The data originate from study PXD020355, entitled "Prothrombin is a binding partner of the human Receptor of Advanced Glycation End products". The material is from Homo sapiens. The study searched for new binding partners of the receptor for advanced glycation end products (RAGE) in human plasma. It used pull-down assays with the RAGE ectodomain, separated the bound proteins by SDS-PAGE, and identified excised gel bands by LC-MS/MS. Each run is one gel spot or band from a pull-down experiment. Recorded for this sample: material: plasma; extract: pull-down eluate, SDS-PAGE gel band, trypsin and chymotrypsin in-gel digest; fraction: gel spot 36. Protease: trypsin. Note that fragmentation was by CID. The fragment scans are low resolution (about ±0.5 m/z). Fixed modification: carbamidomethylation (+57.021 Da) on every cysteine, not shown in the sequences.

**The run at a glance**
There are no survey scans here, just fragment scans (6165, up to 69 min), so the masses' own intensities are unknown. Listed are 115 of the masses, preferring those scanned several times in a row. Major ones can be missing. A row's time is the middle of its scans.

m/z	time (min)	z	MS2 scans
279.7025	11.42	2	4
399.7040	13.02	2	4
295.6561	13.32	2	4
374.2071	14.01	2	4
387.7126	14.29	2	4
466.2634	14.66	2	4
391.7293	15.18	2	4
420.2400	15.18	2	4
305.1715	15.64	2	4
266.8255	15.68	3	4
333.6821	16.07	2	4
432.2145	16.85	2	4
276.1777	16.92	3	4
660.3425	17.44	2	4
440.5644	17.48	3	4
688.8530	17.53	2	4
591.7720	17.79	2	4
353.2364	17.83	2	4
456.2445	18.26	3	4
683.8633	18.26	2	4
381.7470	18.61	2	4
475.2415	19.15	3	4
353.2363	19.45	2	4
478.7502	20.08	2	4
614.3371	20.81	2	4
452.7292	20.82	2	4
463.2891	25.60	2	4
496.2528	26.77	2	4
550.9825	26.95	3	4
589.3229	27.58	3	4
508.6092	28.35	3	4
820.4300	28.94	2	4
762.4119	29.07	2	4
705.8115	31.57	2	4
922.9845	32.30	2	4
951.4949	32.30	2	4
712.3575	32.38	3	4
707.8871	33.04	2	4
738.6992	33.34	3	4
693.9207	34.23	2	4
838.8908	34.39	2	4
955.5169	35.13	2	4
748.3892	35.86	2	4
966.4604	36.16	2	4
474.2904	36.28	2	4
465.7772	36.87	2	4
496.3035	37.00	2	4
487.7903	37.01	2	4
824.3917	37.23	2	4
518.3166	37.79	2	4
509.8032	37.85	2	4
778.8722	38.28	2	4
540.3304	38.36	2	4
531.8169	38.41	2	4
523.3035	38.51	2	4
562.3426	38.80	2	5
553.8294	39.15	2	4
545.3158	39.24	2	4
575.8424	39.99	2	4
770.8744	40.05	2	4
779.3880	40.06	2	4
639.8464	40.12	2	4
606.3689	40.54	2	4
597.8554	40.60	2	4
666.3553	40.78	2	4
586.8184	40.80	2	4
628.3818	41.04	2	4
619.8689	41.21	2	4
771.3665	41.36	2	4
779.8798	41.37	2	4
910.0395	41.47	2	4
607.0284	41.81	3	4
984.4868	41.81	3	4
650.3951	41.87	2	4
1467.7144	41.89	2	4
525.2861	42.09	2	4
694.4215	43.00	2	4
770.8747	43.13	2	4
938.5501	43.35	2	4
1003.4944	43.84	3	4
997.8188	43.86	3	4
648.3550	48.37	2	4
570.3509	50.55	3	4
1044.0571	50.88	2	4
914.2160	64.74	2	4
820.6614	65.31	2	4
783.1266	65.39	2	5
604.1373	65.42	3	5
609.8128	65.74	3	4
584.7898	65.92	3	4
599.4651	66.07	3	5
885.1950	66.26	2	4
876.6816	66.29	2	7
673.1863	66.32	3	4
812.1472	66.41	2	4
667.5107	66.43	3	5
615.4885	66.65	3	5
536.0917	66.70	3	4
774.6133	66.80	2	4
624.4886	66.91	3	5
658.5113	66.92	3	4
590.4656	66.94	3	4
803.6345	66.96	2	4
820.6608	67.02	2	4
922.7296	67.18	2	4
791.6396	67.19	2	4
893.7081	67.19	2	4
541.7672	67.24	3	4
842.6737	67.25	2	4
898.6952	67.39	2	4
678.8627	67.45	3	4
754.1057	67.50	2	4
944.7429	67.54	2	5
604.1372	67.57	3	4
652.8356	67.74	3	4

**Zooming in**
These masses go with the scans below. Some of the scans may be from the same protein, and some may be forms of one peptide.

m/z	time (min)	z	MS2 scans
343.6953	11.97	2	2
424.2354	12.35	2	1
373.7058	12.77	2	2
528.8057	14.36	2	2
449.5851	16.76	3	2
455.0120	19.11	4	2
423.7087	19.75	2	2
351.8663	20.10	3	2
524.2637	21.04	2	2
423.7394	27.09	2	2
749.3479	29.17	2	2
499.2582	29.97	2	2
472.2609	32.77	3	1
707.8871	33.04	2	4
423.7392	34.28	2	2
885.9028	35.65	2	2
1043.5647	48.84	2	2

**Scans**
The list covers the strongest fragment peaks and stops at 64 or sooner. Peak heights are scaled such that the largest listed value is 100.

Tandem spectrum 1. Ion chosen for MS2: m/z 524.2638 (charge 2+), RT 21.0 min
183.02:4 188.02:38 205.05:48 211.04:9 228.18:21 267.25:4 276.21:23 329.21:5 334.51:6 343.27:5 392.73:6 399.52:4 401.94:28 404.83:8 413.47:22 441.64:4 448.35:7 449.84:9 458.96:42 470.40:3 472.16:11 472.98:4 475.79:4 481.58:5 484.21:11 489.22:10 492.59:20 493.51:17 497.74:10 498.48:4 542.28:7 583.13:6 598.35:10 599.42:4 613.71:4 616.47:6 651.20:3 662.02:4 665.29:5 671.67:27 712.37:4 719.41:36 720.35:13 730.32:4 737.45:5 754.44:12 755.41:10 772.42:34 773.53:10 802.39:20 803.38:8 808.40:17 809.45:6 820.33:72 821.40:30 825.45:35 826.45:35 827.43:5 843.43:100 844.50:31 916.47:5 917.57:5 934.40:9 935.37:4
Ranked matches:
  LNTGRTEAW (99%)
Protein: Advanced glycosylation end product-specific receptor (AGER, Q15109)
Fragment ions: b8+ 843.43 | y7+ 820.33 | y1+ 205.05 | y6+ 719.41 | b8-NH3+ 826.45 | b8-H2O+ 825.45 | b7+ 772.42 | b8+ 13C 844.50 | y7+ 13C 821.40 | y2+ 276.21 | b2+ 228.18 | y7-H2O+ 802.39 | y6+ 13C 720.35 | b7-H2O+ 754.44 | b7+ 13C 773.53 | b2-NH3+ 211.04 | y8+ 934.40 | b5+ 542.28 | y8-H2O+ 916.47 | b3+ 329.21 | b8-NH3+ 13C 827.43 | y8+ 13C 935.37

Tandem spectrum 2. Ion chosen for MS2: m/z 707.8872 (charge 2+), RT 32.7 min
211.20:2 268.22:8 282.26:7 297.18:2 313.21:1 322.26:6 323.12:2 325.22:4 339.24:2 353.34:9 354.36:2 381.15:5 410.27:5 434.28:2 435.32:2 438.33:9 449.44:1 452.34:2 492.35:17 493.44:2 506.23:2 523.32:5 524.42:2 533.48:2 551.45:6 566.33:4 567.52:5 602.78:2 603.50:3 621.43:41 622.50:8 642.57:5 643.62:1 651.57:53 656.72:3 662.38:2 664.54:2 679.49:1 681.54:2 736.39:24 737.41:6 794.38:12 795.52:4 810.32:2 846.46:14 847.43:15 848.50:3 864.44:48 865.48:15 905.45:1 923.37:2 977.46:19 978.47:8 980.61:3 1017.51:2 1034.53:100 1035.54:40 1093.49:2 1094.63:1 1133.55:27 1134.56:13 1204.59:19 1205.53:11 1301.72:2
Ranked matches:
  LPAVGIQDEGIFR (99%)
Protein: Advanced glycosylation end product-specific receptor (AGER, Q15109)
Fragment ions: y9+ 1034.53 | y12++ 651.57 | y7+ 864.44 | y5+ 621.43 | y9+ 13C 1035.54 | y10+ 1133.55 | y6+ 736.39 | y8+ 977.46 | y11+ 1204.59 | y4+ 492.35 | y7+ 13C 865.48 | y7-NH3+ 847.43 | y7-H2O+ 846.46 | y10+ 13C 1134.56 | b8+ 794.38 | y11+ 13C 1205.53 | a4+ 353.34 | b5+ 438.33 | y5+ 13C 622.50 | y8+ 13C 978.47 | b3+ 282.26 | b6+ 551.45 | y2+ 322.26 | y6+ 13C 737.41 | a6+ 523.32 | a5+ 410.27 | y10++ 567.52 | b4+ 381.15 | b8+ 13C 795.52 | b10+ 980.61 | y7-NH3+ 13C 848.50 | b9+ 923.37 | b11+ 1093.49 | y9-NH3+ 1017.51 | y4+ 13C 493.44 | b6-H2O+ 533.48 | y11++ 602.78 | b7-NH3+ 662.38 | y3+ 435.32 | b2+ 211.20 | b11+ 13C 1094.63 | b7+ 679.49

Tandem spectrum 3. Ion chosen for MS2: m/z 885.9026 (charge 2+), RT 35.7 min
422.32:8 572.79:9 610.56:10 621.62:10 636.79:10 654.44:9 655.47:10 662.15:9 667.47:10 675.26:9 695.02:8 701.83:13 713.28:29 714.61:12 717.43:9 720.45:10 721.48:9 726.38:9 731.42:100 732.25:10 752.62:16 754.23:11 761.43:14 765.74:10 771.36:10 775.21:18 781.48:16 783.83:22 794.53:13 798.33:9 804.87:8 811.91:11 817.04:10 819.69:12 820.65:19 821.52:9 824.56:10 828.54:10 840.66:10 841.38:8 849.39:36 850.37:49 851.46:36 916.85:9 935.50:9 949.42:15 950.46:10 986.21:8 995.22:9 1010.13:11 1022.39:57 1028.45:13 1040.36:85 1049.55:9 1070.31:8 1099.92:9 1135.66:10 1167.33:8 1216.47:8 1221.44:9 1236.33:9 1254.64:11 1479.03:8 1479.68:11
Ranked matches:
  VGTCVSEGSYPAGTLSW (45%)
Protein: Advanced glycosylation end product-specific receptor (AGER, Q15109), if the peptide is right
Fragment ions: y7+ 731.42 | b10+ 1040.36 | b10-H2O+ 1022.39 | b15+ 1479.68 | y12+ 1254.64 | y7+ 13C 732.25 | y11+ 1167.33

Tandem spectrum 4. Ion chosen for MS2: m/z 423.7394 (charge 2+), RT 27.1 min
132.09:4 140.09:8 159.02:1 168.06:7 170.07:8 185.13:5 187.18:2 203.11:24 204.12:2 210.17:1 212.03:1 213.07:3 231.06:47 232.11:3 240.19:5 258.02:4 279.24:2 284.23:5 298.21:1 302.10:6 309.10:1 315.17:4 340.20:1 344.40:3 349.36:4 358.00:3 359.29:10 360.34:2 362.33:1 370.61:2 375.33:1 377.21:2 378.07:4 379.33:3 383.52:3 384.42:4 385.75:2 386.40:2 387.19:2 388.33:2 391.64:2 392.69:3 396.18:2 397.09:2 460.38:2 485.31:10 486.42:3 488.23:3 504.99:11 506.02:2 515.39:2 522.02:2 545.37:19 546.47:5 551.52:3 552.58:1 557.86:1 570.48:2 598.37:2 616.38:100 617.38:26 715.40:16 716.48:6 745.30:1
Ranked matches:
  TEAWKVL (98%)
Protein: Advanced glycosylation end product-specific receptor (AGER, Q15109)
Fragment ions: y5+ 616.38 | b2+ 231.06 | y5+ 13C 617.38 | a2+ 203.11 | y4+ 545.37 | b6+ 715.40 | y3+ 359.29 | b3+ 302.10 | b6+ 13C 716.48 | b3-H2O+ 284.23 | y4+ 13C 546.47 | y1+ 132.09 | b4+ 488.23 | y3+ 13C 360.34

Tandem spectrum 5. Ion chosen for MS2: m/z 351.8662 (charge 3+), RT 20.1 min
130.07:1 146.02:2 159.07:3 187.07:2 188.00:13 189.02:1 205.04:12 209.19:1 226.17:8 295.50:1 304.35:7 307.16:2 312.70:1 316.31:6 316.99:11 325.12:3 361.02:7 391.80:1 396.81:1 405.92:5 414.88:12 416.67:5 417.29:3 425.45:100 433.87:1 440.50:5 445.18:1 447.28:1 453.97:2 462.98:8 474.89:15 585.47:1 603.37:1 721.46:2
Ranked matches:
  KPPQRLEW (99%)
Protein: Advanced glycosylation end product-specific receptor (AGER, Q15109)
Fragment ions: b7++ 425.45 | y1-NH3+ 188.00 | y1+ 205.04 | y6++ 414.88 | y7++ 462.98 | b6++ 361.02 | b5++ 304.35 | y2-H2O+ 316.31 | y6-H2O++ 405.92 | immonium W 159.07

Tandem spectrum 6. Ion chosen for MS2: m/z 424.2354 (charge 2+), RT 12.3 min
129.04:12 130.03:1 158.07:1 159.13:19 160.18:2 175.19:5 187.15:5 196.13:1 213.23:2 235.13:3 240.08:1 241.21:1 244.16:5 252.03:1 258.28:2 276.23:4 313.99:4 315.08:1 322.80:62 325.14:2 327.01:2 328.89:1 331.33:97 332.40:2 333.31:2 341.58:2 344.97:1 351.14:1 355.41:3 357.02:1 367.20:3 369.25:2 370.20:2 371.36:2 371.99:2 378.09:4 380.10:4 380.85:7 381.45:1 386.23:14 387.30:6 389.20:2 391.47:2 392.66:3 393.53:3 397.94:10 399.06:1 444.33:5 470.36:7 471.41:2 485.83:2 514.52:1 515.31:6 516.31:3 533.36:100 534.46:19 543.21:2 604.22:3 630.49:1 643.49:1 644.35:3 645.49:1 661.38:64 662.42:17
Ranked matches:
  SVKEQTR (99%)
Protein: Advanced glycosylation end product-specific receptor (AGER, Q15109)
Fragment ions: y4+ 533.36 | y5++ 331.33 | y5+ 661.38 | y4+ 13C 534.46 | a2+ 159.13 | y5+ 13C 662.42 | y3-H2O+ 386.23 | y6++ 380.85 | y4-H2O+ 515.31 | b4+ 444.33 | y1+ 175.19 | b2+ 187.15 | y2+ 276.23 | y5-NH3+ 644.35 | y5-NH3+ 13C 645.49

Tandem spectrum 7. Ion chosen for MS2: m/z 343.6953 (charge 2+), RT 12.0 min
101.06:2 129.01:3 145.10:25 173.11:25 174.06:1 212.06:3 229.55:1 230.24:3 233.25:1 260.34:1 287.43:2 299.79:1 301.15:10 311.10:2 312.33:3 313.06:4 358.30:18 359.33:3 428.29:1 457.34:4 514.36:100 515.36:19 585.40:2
Ranked matches:
  TAGVPNK (99%)
Protein: Advanced glycosylation end product-specific receptor (AGER, Q15109)
Fragment ions: y5+ 514.36 | b2+ 173.11 | a2+ 145.10 | y5+ 13C 515.36 | y3+ 358.30 | a4+ 301.15 | y4+ 457.34 | y3+ 13C 359.33 | b3-H2O+ 212.06 | b3+ 230.24 | y6+ 585.40

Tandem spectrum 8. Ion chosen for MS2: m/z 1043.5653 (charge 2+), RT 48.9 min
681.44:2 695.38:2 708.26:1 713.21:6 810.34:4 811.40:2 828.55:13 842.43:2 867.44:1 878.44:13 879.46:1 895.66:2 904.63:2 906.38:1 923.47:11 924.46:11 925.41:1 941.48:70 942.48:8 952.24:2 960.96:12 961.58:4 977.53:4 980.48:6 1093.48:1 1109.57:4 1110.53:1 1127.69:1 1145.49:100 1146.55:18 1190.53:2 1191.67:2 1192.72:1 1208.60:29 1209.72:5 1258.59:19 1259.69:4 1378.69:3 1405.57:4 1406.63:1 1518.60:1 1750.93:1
Ranked matches:
  VLPNGSLFLPAVGIQDEGIF (90%)
Protein: Advanced glycosylation end product-specific receptor (AGER, Q15109)
Fragment ions: y11+ 1145.49 | b9+ 941.48 | b12+ 1208.60 | y12+ 1258.59 | y11+ 13C 1146.55 | y8+ 878.44 | b8+ 828.55 | b9-H2O+ 923.47 | b9+ 13C 942.48 | b12+ 13C 1209.72 | y9+ 977.53 | y13+ 1405.57 | y12+ 13C 1259.69 | b8-H2O+ 810.34 | b11+ 1109.57 | b14+ 1378.69 | b12-H2O+ 1190.53 | b7+ 681.44 | y13+ 13C 1406.63 | y8+ 13C 879.46 | b17+ 1750.93 | y6+ 708.26 | b11+ 13C 1110.53

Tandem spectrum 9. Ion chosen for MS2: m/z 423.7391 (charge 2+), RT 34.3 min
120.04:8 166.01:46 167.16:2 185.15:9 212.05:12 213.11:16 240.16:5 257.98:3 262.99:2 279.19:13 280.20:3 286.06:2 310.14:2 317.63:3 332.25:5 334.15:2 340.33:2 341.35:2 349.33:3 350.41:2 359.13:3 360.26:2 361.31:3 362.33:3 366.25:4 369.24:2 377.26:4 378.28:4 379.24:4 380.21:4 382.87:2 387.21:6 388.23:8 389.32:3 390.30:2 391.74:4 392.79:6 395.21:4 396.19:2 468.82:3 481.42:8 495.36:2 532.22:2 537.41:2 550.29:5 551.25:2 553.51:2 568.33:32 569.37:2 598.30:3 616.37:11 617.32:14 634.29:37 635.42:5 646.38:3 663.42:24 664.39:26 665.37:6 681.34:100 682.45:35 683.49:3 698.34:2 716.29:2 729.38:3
Ranked matches:
  VLPNGSLF (99%)
Protein: Advanced glycosylation end product-specific receptor (AGER, Q15109)
Fragment ions: b7+ 681.34 | y1+ 166.01 | y6+ 634.29 | b7+ 13C 682.45 | b6+ 568.33 | b7-NH3+ 664.39 | b7-H2O+ 663.42 | b2+ 213.11 | y6-NH3+ 617.32 | y2+ 279.19 | y6-H2O+ 616.37 | a2+ 185.15 | b5+ 481.42 | immonium F 120.04 | b7-NH3+ 13C 665.37 | y6+ 13C 635.42 | b6-H2O+ 550.29 | y3+ 366.25 | y7-H2O+ 729.38 | b6+ 13C 569.37 | b3+ 310.14

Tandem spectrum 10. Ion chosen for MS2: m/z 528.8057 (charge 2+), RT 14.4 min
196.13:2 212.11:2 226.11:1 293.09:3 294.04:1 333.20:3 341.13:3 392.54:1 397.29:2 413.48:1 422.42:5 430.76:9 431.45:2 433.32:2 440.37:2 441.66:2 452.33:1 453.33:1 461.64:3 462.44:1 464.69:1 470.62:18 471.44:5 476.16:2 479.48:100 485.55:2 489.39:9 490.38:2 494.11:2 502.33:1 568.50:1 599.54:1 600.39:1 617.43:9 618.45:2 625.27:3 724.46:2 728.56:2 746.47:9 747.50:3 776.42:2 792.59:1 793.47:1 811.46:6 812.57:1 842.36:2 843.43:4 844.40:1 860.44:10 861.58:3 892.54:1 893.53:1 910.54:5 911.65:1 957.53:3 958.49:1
Ranked matches:
  VPNEKGVSVK (99%)
Protein: Advanced glycosylation end product-specific receptor (AGER, Q15109)
Fragment ions: y9++ 479.48 | y8+ 860.44 | y5+ 489.39 | y7+ 746.47 | y8++ 430.76 | y6+ 617.43 | b8+ 811.46 | b9+ 910.54 | y8-NH3+ 843.43 | y8+ 13C 861.58 | y9+ 957.53 | b3-H2O+ 293.09 | y3+ 333.20 | y7+ 13C 747.50 | b6+ 625.27 | y7-H2O+ 728.56 | b4+ 440.37 | b7+ 724.46 | y6+ 13C 618.45 | y5+ 13C 490.38 | y9+ 13C 958.49 | b8+ 13C 812.57 | y8-NH3+ 13C 844.40 | b9+ 13C 911.65

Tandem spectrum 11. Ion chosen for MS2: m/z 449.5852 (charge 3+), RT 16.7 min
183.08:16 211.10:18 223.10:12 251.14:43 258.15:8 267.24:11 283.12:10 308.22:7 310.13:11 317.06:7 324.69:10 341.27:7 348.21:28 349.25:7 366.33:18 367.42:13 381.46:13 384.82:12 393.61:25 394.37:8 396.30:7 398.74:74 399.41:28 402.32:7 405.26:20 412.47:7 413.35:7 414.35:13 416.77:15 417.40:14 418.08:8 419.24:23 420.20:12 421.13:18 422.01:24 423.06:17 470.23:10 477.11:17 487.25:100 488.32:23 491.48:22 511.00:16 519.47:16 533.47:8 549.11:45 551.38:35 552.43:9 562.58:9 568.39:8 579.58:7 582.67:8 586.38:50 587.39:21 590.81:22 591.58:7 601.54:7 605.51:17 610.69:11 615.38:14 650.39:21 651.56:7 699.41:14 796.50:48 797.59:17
Ranked matches:
  HLDGKPLVPNEK (99%)
Protein: Advanced glycosylation end product-specific receptor (AGER, Q15109)
Fragment ions: y4+ 487.25 | y7++ 398.74 | y5+ 586.38 | y7+ 796.50 | y10++ 549.11 | b2+ 251.14 | b5+ 551.38 | b3-H2O+ 348.21 | y4+ 13C 488.32 | y9++ 491.48 | y5+ 13C 587.39 | b4-H2O+ 405.26 | b3+ or y10+++ 366.33 | y11++ 605.51 | y7+ 13C 797.59 | y6+ 699.41 | b7++ 381.46 | y4-NH3+ or b9-H2O++ 470.23 | b6++ 324.69 | b5+ 13C 552.43 | y2-H2O+ 258.15 | y5-H2O+ 568.39 | y6-H2O++ 341.27

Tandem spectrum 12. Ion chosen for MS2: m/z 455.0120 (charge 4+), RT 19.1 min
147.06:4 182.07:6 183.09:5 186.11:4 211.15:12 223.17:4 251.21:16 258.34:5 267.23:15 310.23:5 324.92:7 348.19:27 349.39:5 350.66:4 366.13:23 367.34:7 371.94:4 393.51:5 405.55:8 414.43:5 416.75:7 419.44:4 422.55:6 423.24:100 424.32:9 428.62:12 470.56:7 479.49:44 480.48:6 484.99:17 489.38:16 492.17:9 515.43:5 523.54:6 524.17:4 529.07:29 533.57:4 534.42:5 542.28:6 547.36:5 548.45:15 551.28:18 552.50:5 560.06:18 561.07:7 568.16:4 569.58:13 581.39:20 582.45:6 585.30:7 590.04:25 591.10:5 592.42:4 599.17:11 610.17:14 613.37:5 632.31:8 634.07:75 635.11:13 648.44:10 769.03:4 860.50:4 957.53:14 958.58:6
Relative to scan 11, this peptide measures about 470.29 Da heavier. The peaks in common include that scan's b2+ and b5+. Moved by the same mass, divided by the ion's charge: that scan's y7++ to 634.07 (y12++ here).
Ranked matches:
  HLDGKPLVPNEKGVSVK (99%)
Protein: Advanced glycosylation end product-specific receptor (AGER, Q15109)
Fragment ions: b4+ 423.24 | y12++ 634.07 | y9++ or b9++ 479.49 | y10++ 529.07 | b3-H2O+ 348.19 | b3+ 366.13 | b5+ 551.28 | y14+++ 484.99 | b2+ 251.21 | y5+ 489.38 | y9+ or b9+ 957.53 | b6+ 648.44 | b4+ 13C 424.32 | y11++ 585.30 | y1+ 147.06 | a2+ 223.17

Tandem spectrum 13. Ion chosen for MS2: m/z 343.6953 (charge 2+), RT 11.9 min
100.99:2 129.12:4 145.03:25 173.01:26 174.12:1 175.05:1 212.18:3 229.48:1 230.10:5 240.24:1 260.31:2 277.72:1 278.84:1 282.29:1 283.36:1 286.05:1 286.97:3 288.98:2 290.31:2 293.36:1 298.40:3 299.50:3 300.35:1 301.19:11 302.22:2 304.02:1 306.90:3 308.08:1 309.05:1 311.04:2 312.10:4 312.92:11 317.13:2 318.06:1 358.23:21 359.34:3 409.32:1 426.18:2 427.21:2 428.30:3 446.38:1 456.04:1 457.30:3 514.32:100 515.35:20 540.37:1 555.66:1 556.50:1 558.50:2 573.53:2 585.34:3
The same precursor as scan 7 and at about the same time. Recurring here: scan 7's b2+, b3+, y3+, y4+, y5+ and y6+.
Ranked matches:
  TAGVPNK (99%)
Protein: Advanced glycosylation end product-specific receptor (AGER, Q15109)
Fragment ions: y5+ 514.32 | b2+ 173.01 | a2+ 145.03 | y3+ 358.23 | y5+ 13C 515.35 | a4+ 301.19 | b3+ 230.10 | y1-H2O+ 129.12 | y6+ 585.34 | y3+ 13C 359.34 | b3-H2O+ 212.18 | y4+ 457.30 | b5+ 426.18

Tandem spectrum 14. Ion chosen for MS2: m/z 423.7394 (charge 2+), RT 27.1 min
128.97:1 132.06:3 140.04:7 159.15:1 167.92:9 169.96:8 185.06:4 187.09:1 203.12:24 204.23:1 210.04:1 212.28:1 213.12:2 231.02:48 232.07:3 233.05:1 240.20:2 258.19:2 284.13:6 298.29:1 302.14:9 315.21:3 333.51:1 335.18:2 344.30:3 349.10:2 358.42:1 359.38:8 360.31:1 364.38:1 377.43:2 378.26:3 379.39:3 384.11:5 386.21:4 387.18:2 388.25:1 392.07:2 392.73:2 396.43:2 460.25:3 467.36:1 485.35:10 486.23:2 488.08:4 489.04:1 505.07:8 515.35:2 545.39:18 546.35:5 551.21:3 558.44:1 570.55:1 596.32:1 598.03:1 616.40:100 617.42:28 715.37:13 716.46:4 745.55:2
The same precursor as scan 4 and at about the same time. Shared peaks include that scan's b3+, b4+, b6+, y1+, y3+, y4+ and y5+.
Ranked matches:
  TEAWKVL (98%)
Protein: Advanced glycosylation end product-specific receptor (AGER, Q15109)
Fragment ions: y5+ 616.40 | b2+ or y2+ 231.02 | y5+ 13C 617.42 | a2+ 203.12 | y4+ 545.39 | b6+ 715.37 | b3+ 302.14 | y3+ 359.38 | b3-H2O+ 284.13 | y4+ 13C 546.35 | b6+ 13C 716.46 | b4+ 488.08 | y1+ 132.06 | a4+ 460.25 | b4+ 13C 489.04 | y3+ 13C 360.31

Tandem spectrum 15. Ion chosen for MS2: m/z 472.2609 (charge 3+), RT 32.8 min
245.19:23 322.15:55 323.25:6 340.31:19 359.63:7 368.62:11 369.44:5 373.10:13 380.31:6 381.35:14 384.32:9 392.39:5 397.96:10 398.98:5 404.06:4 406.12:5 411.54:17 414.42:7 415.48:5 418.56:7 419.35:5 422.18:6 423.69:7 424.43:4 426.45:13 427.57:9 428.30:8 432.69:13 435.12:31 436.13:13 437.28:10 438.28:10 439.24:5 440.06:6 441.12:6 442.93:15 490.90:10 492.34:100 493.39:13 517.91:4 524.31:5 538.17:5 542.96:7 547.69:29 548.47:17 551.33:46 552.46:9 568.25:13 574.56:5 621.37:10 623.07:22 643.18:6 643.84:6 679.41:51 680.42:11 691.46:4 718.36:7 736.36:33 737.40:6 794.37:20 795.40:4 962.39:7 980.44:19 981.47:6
Same neutral mass as scan 2, in a different charge state and at about the same time. Shared peaks include scan 2's b7+, b8+, b10+, y2+, y3+, y4+, y5+ and y6+.
Ranked matches:
  LPAVGIQDEGIFR (99%)
Protein: Advanced glycosylation end product-specific receptor (AGER, Q15109)
Fragment ions: y4+ 492.34 | y2+ 322.15 | b7+ 679.41 | b6+ 551.33 | y6+ 736.36 | y3+ 435.12 | b11++ 547.69 | b8+ 794.37 | b7++ 340.31 | b10+ 980.44 | b4+ 381.35 | y4+ 13C 493.39 | y7++ 432.69 | b7+ 13C 680.42 | y6++ 368.62 | b5+ 438.28 | b10++ 490.90 | b8++ 397.96 | y5+ 621.37 | b6+ 13C 552.46 | y6-H2O+ 718.36 | b10+ 13C 981.47 | y6+ 13C 737.40 | b8+ 13C 795.40 | y9++ 517.91

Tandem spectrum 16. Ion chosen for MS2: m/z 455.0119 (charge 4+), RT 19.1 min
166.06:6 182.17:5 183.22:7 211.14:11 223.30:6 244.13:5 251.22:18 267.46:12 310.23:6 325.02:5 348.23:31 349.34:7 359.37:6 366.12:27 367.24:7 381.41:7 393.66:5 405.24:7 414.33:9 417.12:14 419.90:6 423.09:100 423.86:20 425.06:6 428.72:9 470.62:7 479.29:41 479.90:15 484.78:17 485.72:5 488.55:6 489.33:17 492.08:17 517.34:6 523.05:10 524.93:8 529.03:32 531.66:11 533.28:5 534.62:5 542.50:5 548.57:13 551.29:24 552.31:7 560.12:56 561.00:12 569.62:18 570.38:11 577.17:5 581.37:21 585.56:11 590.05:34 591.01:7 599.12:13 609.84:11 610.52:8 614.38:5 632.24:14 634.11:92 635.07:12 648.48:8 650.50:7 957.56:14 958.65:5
The same precursor as scan 12 and at about the same time. Shared peaks include that scan's b3+, b5+, b6+, y5+, y10++, y11++, y12++ and y14+++.
Ranked matches:
  HLDGKPLVPNEKGVSVK (99%)
Protein: Advanced glycosylation end product-specific receptor (AGER, Q15109)
Fragment ions: y12+++ or b4+ 423.09 | y12++ 634.11 | y9++ or b9++ 479.29 | y10++ 529.03 | b3-H2O+ 348.23 | b3+ 366.12 | b5+ 551.29 | b2+ 251.22 | y5+ 489.33 | y14+++ 484.78 | y9+ or b9+ 957.56 | y11++ 585.56 | y15+++ 523.05 | y4-H2O+ 414.33 | b15+++ 524.93 | b6+ 648.48 | b5+ 13C 552.31 | b3+ 13C 367.24 | b4-H2O+ 405.24 | b7++ 381.41 | b5-H2O+ 533.28

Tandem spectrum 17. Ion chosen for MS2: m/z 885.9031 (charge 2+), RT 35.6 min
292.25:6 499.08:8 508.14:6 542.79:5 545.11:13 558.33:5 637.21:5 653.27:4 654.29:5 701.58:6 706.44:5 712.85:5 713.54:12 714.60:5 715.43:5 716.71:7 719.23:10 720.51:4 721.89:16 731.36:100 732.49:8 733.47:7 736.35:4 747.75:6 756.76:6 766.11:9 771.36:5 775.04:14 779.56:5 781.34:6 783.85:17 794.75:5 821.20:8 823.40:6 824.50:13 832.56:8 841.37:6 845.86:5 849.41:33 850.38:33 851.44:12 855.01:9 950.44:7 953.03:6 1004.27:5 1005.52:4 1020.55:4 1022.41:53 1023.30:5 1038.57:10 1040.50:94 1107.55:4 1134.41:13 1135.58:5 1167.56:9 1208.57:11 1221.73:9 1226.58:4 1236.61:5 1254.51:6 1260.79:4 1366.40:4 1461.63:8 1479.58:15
Ranked matches:
  VGTCVSEGSYPAGTLSW (90%)
Protein: Advanced glycosylation end product-specific receptor (AGER, Q15109)
Fragment ions: y7+ 731.36 | b10+ 1040.50 | b10-H2O+ 1022.41 | a9+ 849.41 | b15+ 1479.58 | b12+ 1208.57 | y10+ 1038.57 | y11+ 1167.56 | b15-H2O+ 1461.63 | y7+ 13C 732.49 | y2+ 292.25 | y12+ 1254.51 | b7-H2O+ 715.43 | b10-H2O+ 13C 1023.30 | y12-H2O+ 1236.61 | y10-H2O+ 1020.55

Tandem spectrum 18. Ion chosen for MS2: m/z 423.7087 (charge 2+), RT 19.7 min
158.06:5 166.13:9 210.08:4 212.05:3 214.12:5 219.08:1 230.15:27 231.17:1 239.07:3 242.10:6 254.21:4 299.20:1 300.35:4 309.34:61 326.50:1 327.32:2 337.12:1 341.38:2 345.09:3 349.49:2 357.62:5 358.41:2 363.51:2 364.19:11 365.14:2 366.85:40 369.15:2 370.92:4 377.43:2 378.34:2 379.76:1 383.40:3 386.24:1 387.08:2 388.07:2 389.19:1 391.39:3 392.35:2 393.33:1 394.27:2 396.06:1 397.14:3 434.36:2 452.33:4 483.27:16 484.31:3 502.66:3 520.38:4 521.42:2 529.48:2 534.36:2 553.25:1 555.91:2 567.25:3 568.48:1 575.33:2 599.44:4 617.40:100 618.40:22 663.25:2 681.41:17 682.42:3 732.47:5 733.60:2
Ranked matches:
  GGDPRPTF (99%)
Protein: Advanced glycosylation end product-specific receptor (AGER, Q15109)
Fragment ions: y5+ 617.40 | y5++ 309.34 | y6++ 366.85 | b3+ 230.15 | y5+ 13C 618.40 | b7+ 681.41 | b5+ 483.27 | y3+ 364.19 | y1+ 166.13 | y6+ 732.47 | y4+ 520.38 | y5-H2O+ 599.44 | b7+ 13C 682.42 | b3-H2O+ 212.05 | b5+ 13C 484.31 | y3+ 13C 365.14 | y6+ 13C 733.60 | y4+ 13C 521.42

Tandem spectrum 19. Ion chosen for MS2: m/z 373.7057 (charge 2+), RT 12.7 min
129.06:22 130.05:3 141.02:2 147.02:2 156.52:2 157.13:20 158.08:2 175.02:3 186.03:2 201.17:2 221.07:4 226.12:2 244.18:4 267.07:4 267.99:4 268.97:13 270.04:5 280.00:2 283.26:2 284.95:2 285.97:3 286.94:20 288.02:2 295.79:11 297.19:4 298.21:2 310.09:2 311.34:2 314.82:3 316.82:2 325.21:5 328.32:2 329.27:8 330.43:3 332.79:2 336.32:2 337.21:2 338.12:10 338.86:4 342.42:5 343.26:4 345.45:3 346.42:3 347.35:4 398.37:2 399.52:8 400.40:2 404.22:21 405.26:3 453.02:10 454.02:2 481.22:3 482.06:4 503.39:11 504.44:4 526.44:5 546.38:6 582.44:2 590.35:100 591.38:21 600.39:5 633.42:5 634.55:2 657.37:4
Ranked matches:
  GVSVKEQ (98%)
Protein: Advanced glycosylation end product-specific receptor (AGER, Q15109)
Fragment ions: y5+ 590.35 | y1-H2O+ or a2+ 129.06 | y5+ 13C 591.38 | y3+ 404.22 | b2+ 157.13 | y5-H2O++ 286.94 | y4+ 503.39 | y5++ 295.79 | b6+ 600.39 | b4-H2O+ 325.21 | b4+ 343.26 | b3+ 244.18 | y4+ 13C 504.44 | y3+ 13C 405.26 | b6-H2O+ 582.44 | b3-H2O+ 226.12

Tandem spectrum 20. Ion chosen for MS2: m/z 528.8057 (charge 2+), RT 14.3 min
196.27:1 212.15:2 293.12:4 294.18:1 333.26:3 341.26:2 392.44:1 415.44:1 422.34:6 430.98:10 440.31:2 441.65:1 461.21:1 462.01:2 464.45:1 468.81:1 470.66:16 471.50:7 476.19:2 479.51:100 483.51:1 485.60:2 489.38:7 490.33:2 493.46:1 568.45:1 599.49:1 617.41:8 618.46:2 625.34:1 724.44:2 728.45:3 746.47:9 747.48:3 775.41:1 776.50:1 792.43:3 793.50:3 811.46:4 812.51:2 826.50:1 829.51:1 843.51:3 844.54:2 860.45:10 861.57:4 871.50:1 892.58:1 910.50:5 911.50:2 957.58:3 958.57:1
Same precursor as scan 10 and at about the same time. Shared peaks include that scan's y3+, y5+, y6+, y7+, y8+, y8++, y9+ and y9++.
Ranked matches:
  VPNEKGVSVK (99%)
Protein: Advanced glycosylation end product-specific receptor (AGER, Q15109)
Fragment ions: y9++ 479.51 | y9-H2O++ or y9-NH3++ 470.66 | y8+ 860.45 | y8++ 430.98 | y7+ 746.47 | y6+ 617.41 | y5+ 489.38 | b9+ 910.50 | b8+ 811.46 | y8+ 13C 861.57 | b3-H2O+ 293.12 | y8-NH3+ 843.51 | y7+ 13C 747.48 | y9+ 957.58 | y3+ 333.26 | y7-H2O+ 728.45 | b7+ 724.44 | y5+ 13C 490.33 | b9+ 13C 911.50 | y6+ 13C 618.46 | b8+ 13C 812.51 | y8-NH3+ 13C 844.54 | y9+ 13C 958.57

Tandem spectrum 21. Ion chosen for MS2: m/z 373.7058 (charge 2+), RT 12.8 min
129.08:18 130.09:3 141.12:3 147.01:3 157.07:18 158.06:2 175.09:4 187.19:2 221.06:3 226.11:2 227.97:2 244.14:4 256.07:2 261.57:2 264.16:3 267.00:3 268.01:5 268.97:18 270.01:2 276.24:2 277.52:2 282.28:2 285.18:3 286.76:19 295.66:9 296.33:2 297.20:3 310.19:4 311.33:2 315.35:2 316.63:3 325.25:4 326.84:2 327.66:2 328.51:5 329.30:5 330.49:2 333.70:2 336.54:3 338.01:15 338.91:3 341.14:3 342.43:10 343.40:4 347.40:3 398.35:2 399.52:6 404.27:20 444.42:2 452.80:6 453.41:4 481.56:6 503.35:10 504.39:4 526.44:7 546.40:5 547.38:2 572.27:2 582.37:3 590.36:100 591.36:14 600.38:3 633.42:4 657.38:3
Same precursor as scan 19 and at about the same time. The peaks in common include that scan's b2+, b3+, b6+, y3+, y4+, y5+ and y5++.
Ranked matches:
  GVSVKEQ (99%)
Protein: Advanced glycosylation end product-specific receptor (AGER, Q15109)
Fragment ions: y5+ 590.36 | y3+ 404.27 | y5-H2O++ 286.76 | b2+ 157.07 | y1-H2O+ or a2+ 129.08 | y5+ 13C 591.36 | y4+ 503.35 | y5++ 295.66 | b4-H2O+ 325.25 | b3+ 244.14 | y4+ 13C 504.39 | b5-H2O+ 453.41 | b6-H2O+ 582.37 | b6+ 600.38 | y2+ 276.24 | b3-H2O+ 226.11

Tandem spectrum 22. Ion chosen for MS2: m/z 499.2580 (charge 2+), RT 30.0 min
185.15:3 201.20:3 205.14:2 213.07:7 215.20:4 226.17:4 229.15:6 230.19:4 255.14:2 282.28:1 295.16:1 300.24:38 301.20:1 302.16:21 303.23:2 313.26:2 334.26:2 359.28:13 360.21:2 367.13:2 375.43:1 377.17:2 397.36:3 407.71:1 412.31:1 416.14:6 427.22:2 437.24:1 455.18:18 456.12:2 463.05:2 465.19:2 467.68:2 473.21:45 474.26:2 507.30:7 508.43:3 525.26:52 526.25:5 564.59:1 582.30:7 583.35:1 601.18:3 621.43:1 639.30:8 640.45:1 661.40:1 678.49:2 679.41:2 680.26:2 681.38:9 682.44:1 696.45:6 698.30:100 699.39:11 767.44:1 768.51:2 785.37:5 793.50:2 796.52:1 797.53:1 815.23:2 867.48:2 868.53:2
Ranked matches:
  VLSPQGGGPW (99%)
Protein: Advanced glycosylation end product-specific receptor (AGER, Q15109)
Fragment ions: y7+ 698.30 | b5+ 525.26 | y5+ 473.21 | b3+ 300.24 | y2+ 302.16 | y5-H2O+ 455.18 | y3+ 359.28 | y7+ 13C 699.39 | y7-NH3+ 681.38 | b7+ 639.30 | b6+ 582.30 | b2+ 213.07 | b5-H2O+ 507.30 | y4+ 416.14 | b8+ 696.45 | b5+ 13C 526.25 | y8+ 785.37 | a2+ 185.15 | y6+ 601.18 | b4+ 397.36 | b5-H2O+ 13C 508.43 | b8-H2O+ 678.49 | y5-H2O+ 13C 456.12 | y5+ 13C 474.26 | y3+ 13C 360.21 | b6+ 13C 583.35 | y7-NH3+ 13C 682.44 | b7+ 13C 640.45

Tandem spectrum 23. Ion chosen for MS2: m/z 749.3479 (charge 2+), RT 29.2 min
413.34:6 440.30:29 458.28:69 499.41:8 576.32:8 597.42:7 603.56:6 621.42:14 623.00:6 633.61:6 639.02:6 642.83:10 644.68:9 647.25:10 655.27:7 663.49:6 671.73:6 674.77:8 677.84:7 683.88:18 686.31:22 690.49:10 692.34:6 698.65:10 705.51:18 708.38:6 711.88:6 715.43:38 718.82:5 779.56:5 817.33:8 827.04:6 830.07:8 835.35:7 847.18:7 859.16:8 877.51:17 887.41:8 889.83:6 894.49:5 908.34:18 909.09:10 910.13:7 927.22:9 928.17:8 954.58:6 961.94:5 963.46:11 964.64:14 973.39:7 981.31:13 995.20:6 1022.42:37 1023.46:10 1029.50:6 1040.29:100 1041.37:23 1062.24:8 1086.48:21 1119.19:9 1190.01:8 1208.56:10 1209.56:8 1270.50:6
Compared with scan 17, the neutral mass is about 273.11 Da lighter. Shared peaks include scan 17's b10+ and b12+. Shifted by that mass: that scan's y7+ to 458.28 (y5+ here), y11+ to 894.49 (y9+ here), y12+ to 981.31 (y10+ here).
Ranked matches:
  VGTCVSEGSYPAGTL (90%)
Protein: Advanced glycosylation end product-specific receptor (AGER, Q15109)
Fragment ions: b10+ 1040.29 | y5+ 458.28 | b7-H2O+ 715.43 | b10-H2O+ 1022.42 | y5-H2O+ 440.30 | b10+ 13C 1041.37 | b9+ 877.51 | y6+ 621.42 | y10+ 981.31 | y10-H2O+ 963.46 | b10-H2O+ 13C 1023.46 | b12+ 1208.56 | a6+ 576.32 | b12+ 13C 1209.56 | b5-H2O+ 499.41 | y7+ 708.38 | y9+ 894.49

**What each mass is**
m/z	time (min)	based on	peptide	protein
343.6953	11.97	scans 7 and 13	TAGVPNK	AGER
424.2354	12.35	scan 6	SVKEQTR	AGER
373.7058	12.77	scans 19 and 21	GVSVKEQ	AGER
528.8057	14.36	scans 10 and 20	VPNEKGVSVK	AGER
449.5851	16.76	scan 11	HLDGKPLVPNEK	AGER
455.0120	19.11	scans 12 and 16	HLDGKPLVPNEKGVSVK	AGER
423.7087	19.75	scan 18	GGDPRPTF	AGER
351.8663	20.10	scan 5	KPPQRLEW	AGER
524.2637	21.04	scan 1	LNTGRTEAW	AGER
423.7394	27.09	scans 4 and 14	TEAWKVL	AGER
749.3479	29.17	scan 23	VGTCVSEGSYPAGTL	AGER
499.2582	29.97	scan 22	VLSPQGGGPW	AGER
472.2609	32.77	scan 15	LPAVGIQDEGIFR	AGER
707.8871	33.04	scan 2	LPAVGIQDEGIFR	AGER
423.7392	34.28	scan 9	VLPNGSLF	AGER
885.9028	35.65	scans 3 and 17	VGTCVSEGSYPAGTLSW	AGER
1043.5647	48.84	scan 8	VLPNGSLFLPAVGIQDEGIF	AGER

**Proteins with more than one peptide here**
- Scans 1, 2, 4, 5, 6, 7, 8, 9, 10, 11, 12, 13, 14, 15, 16, 17, 18, 19, 20, 21, 22 and 23: 16 peptides of Advanced glycosylation end product-specific receptor (AGER, Q15109). These scans cover residues 44-51, 53-72, 78-98, 134-178 and 199-206 of its 404 residues. Scan 3 may belong here too.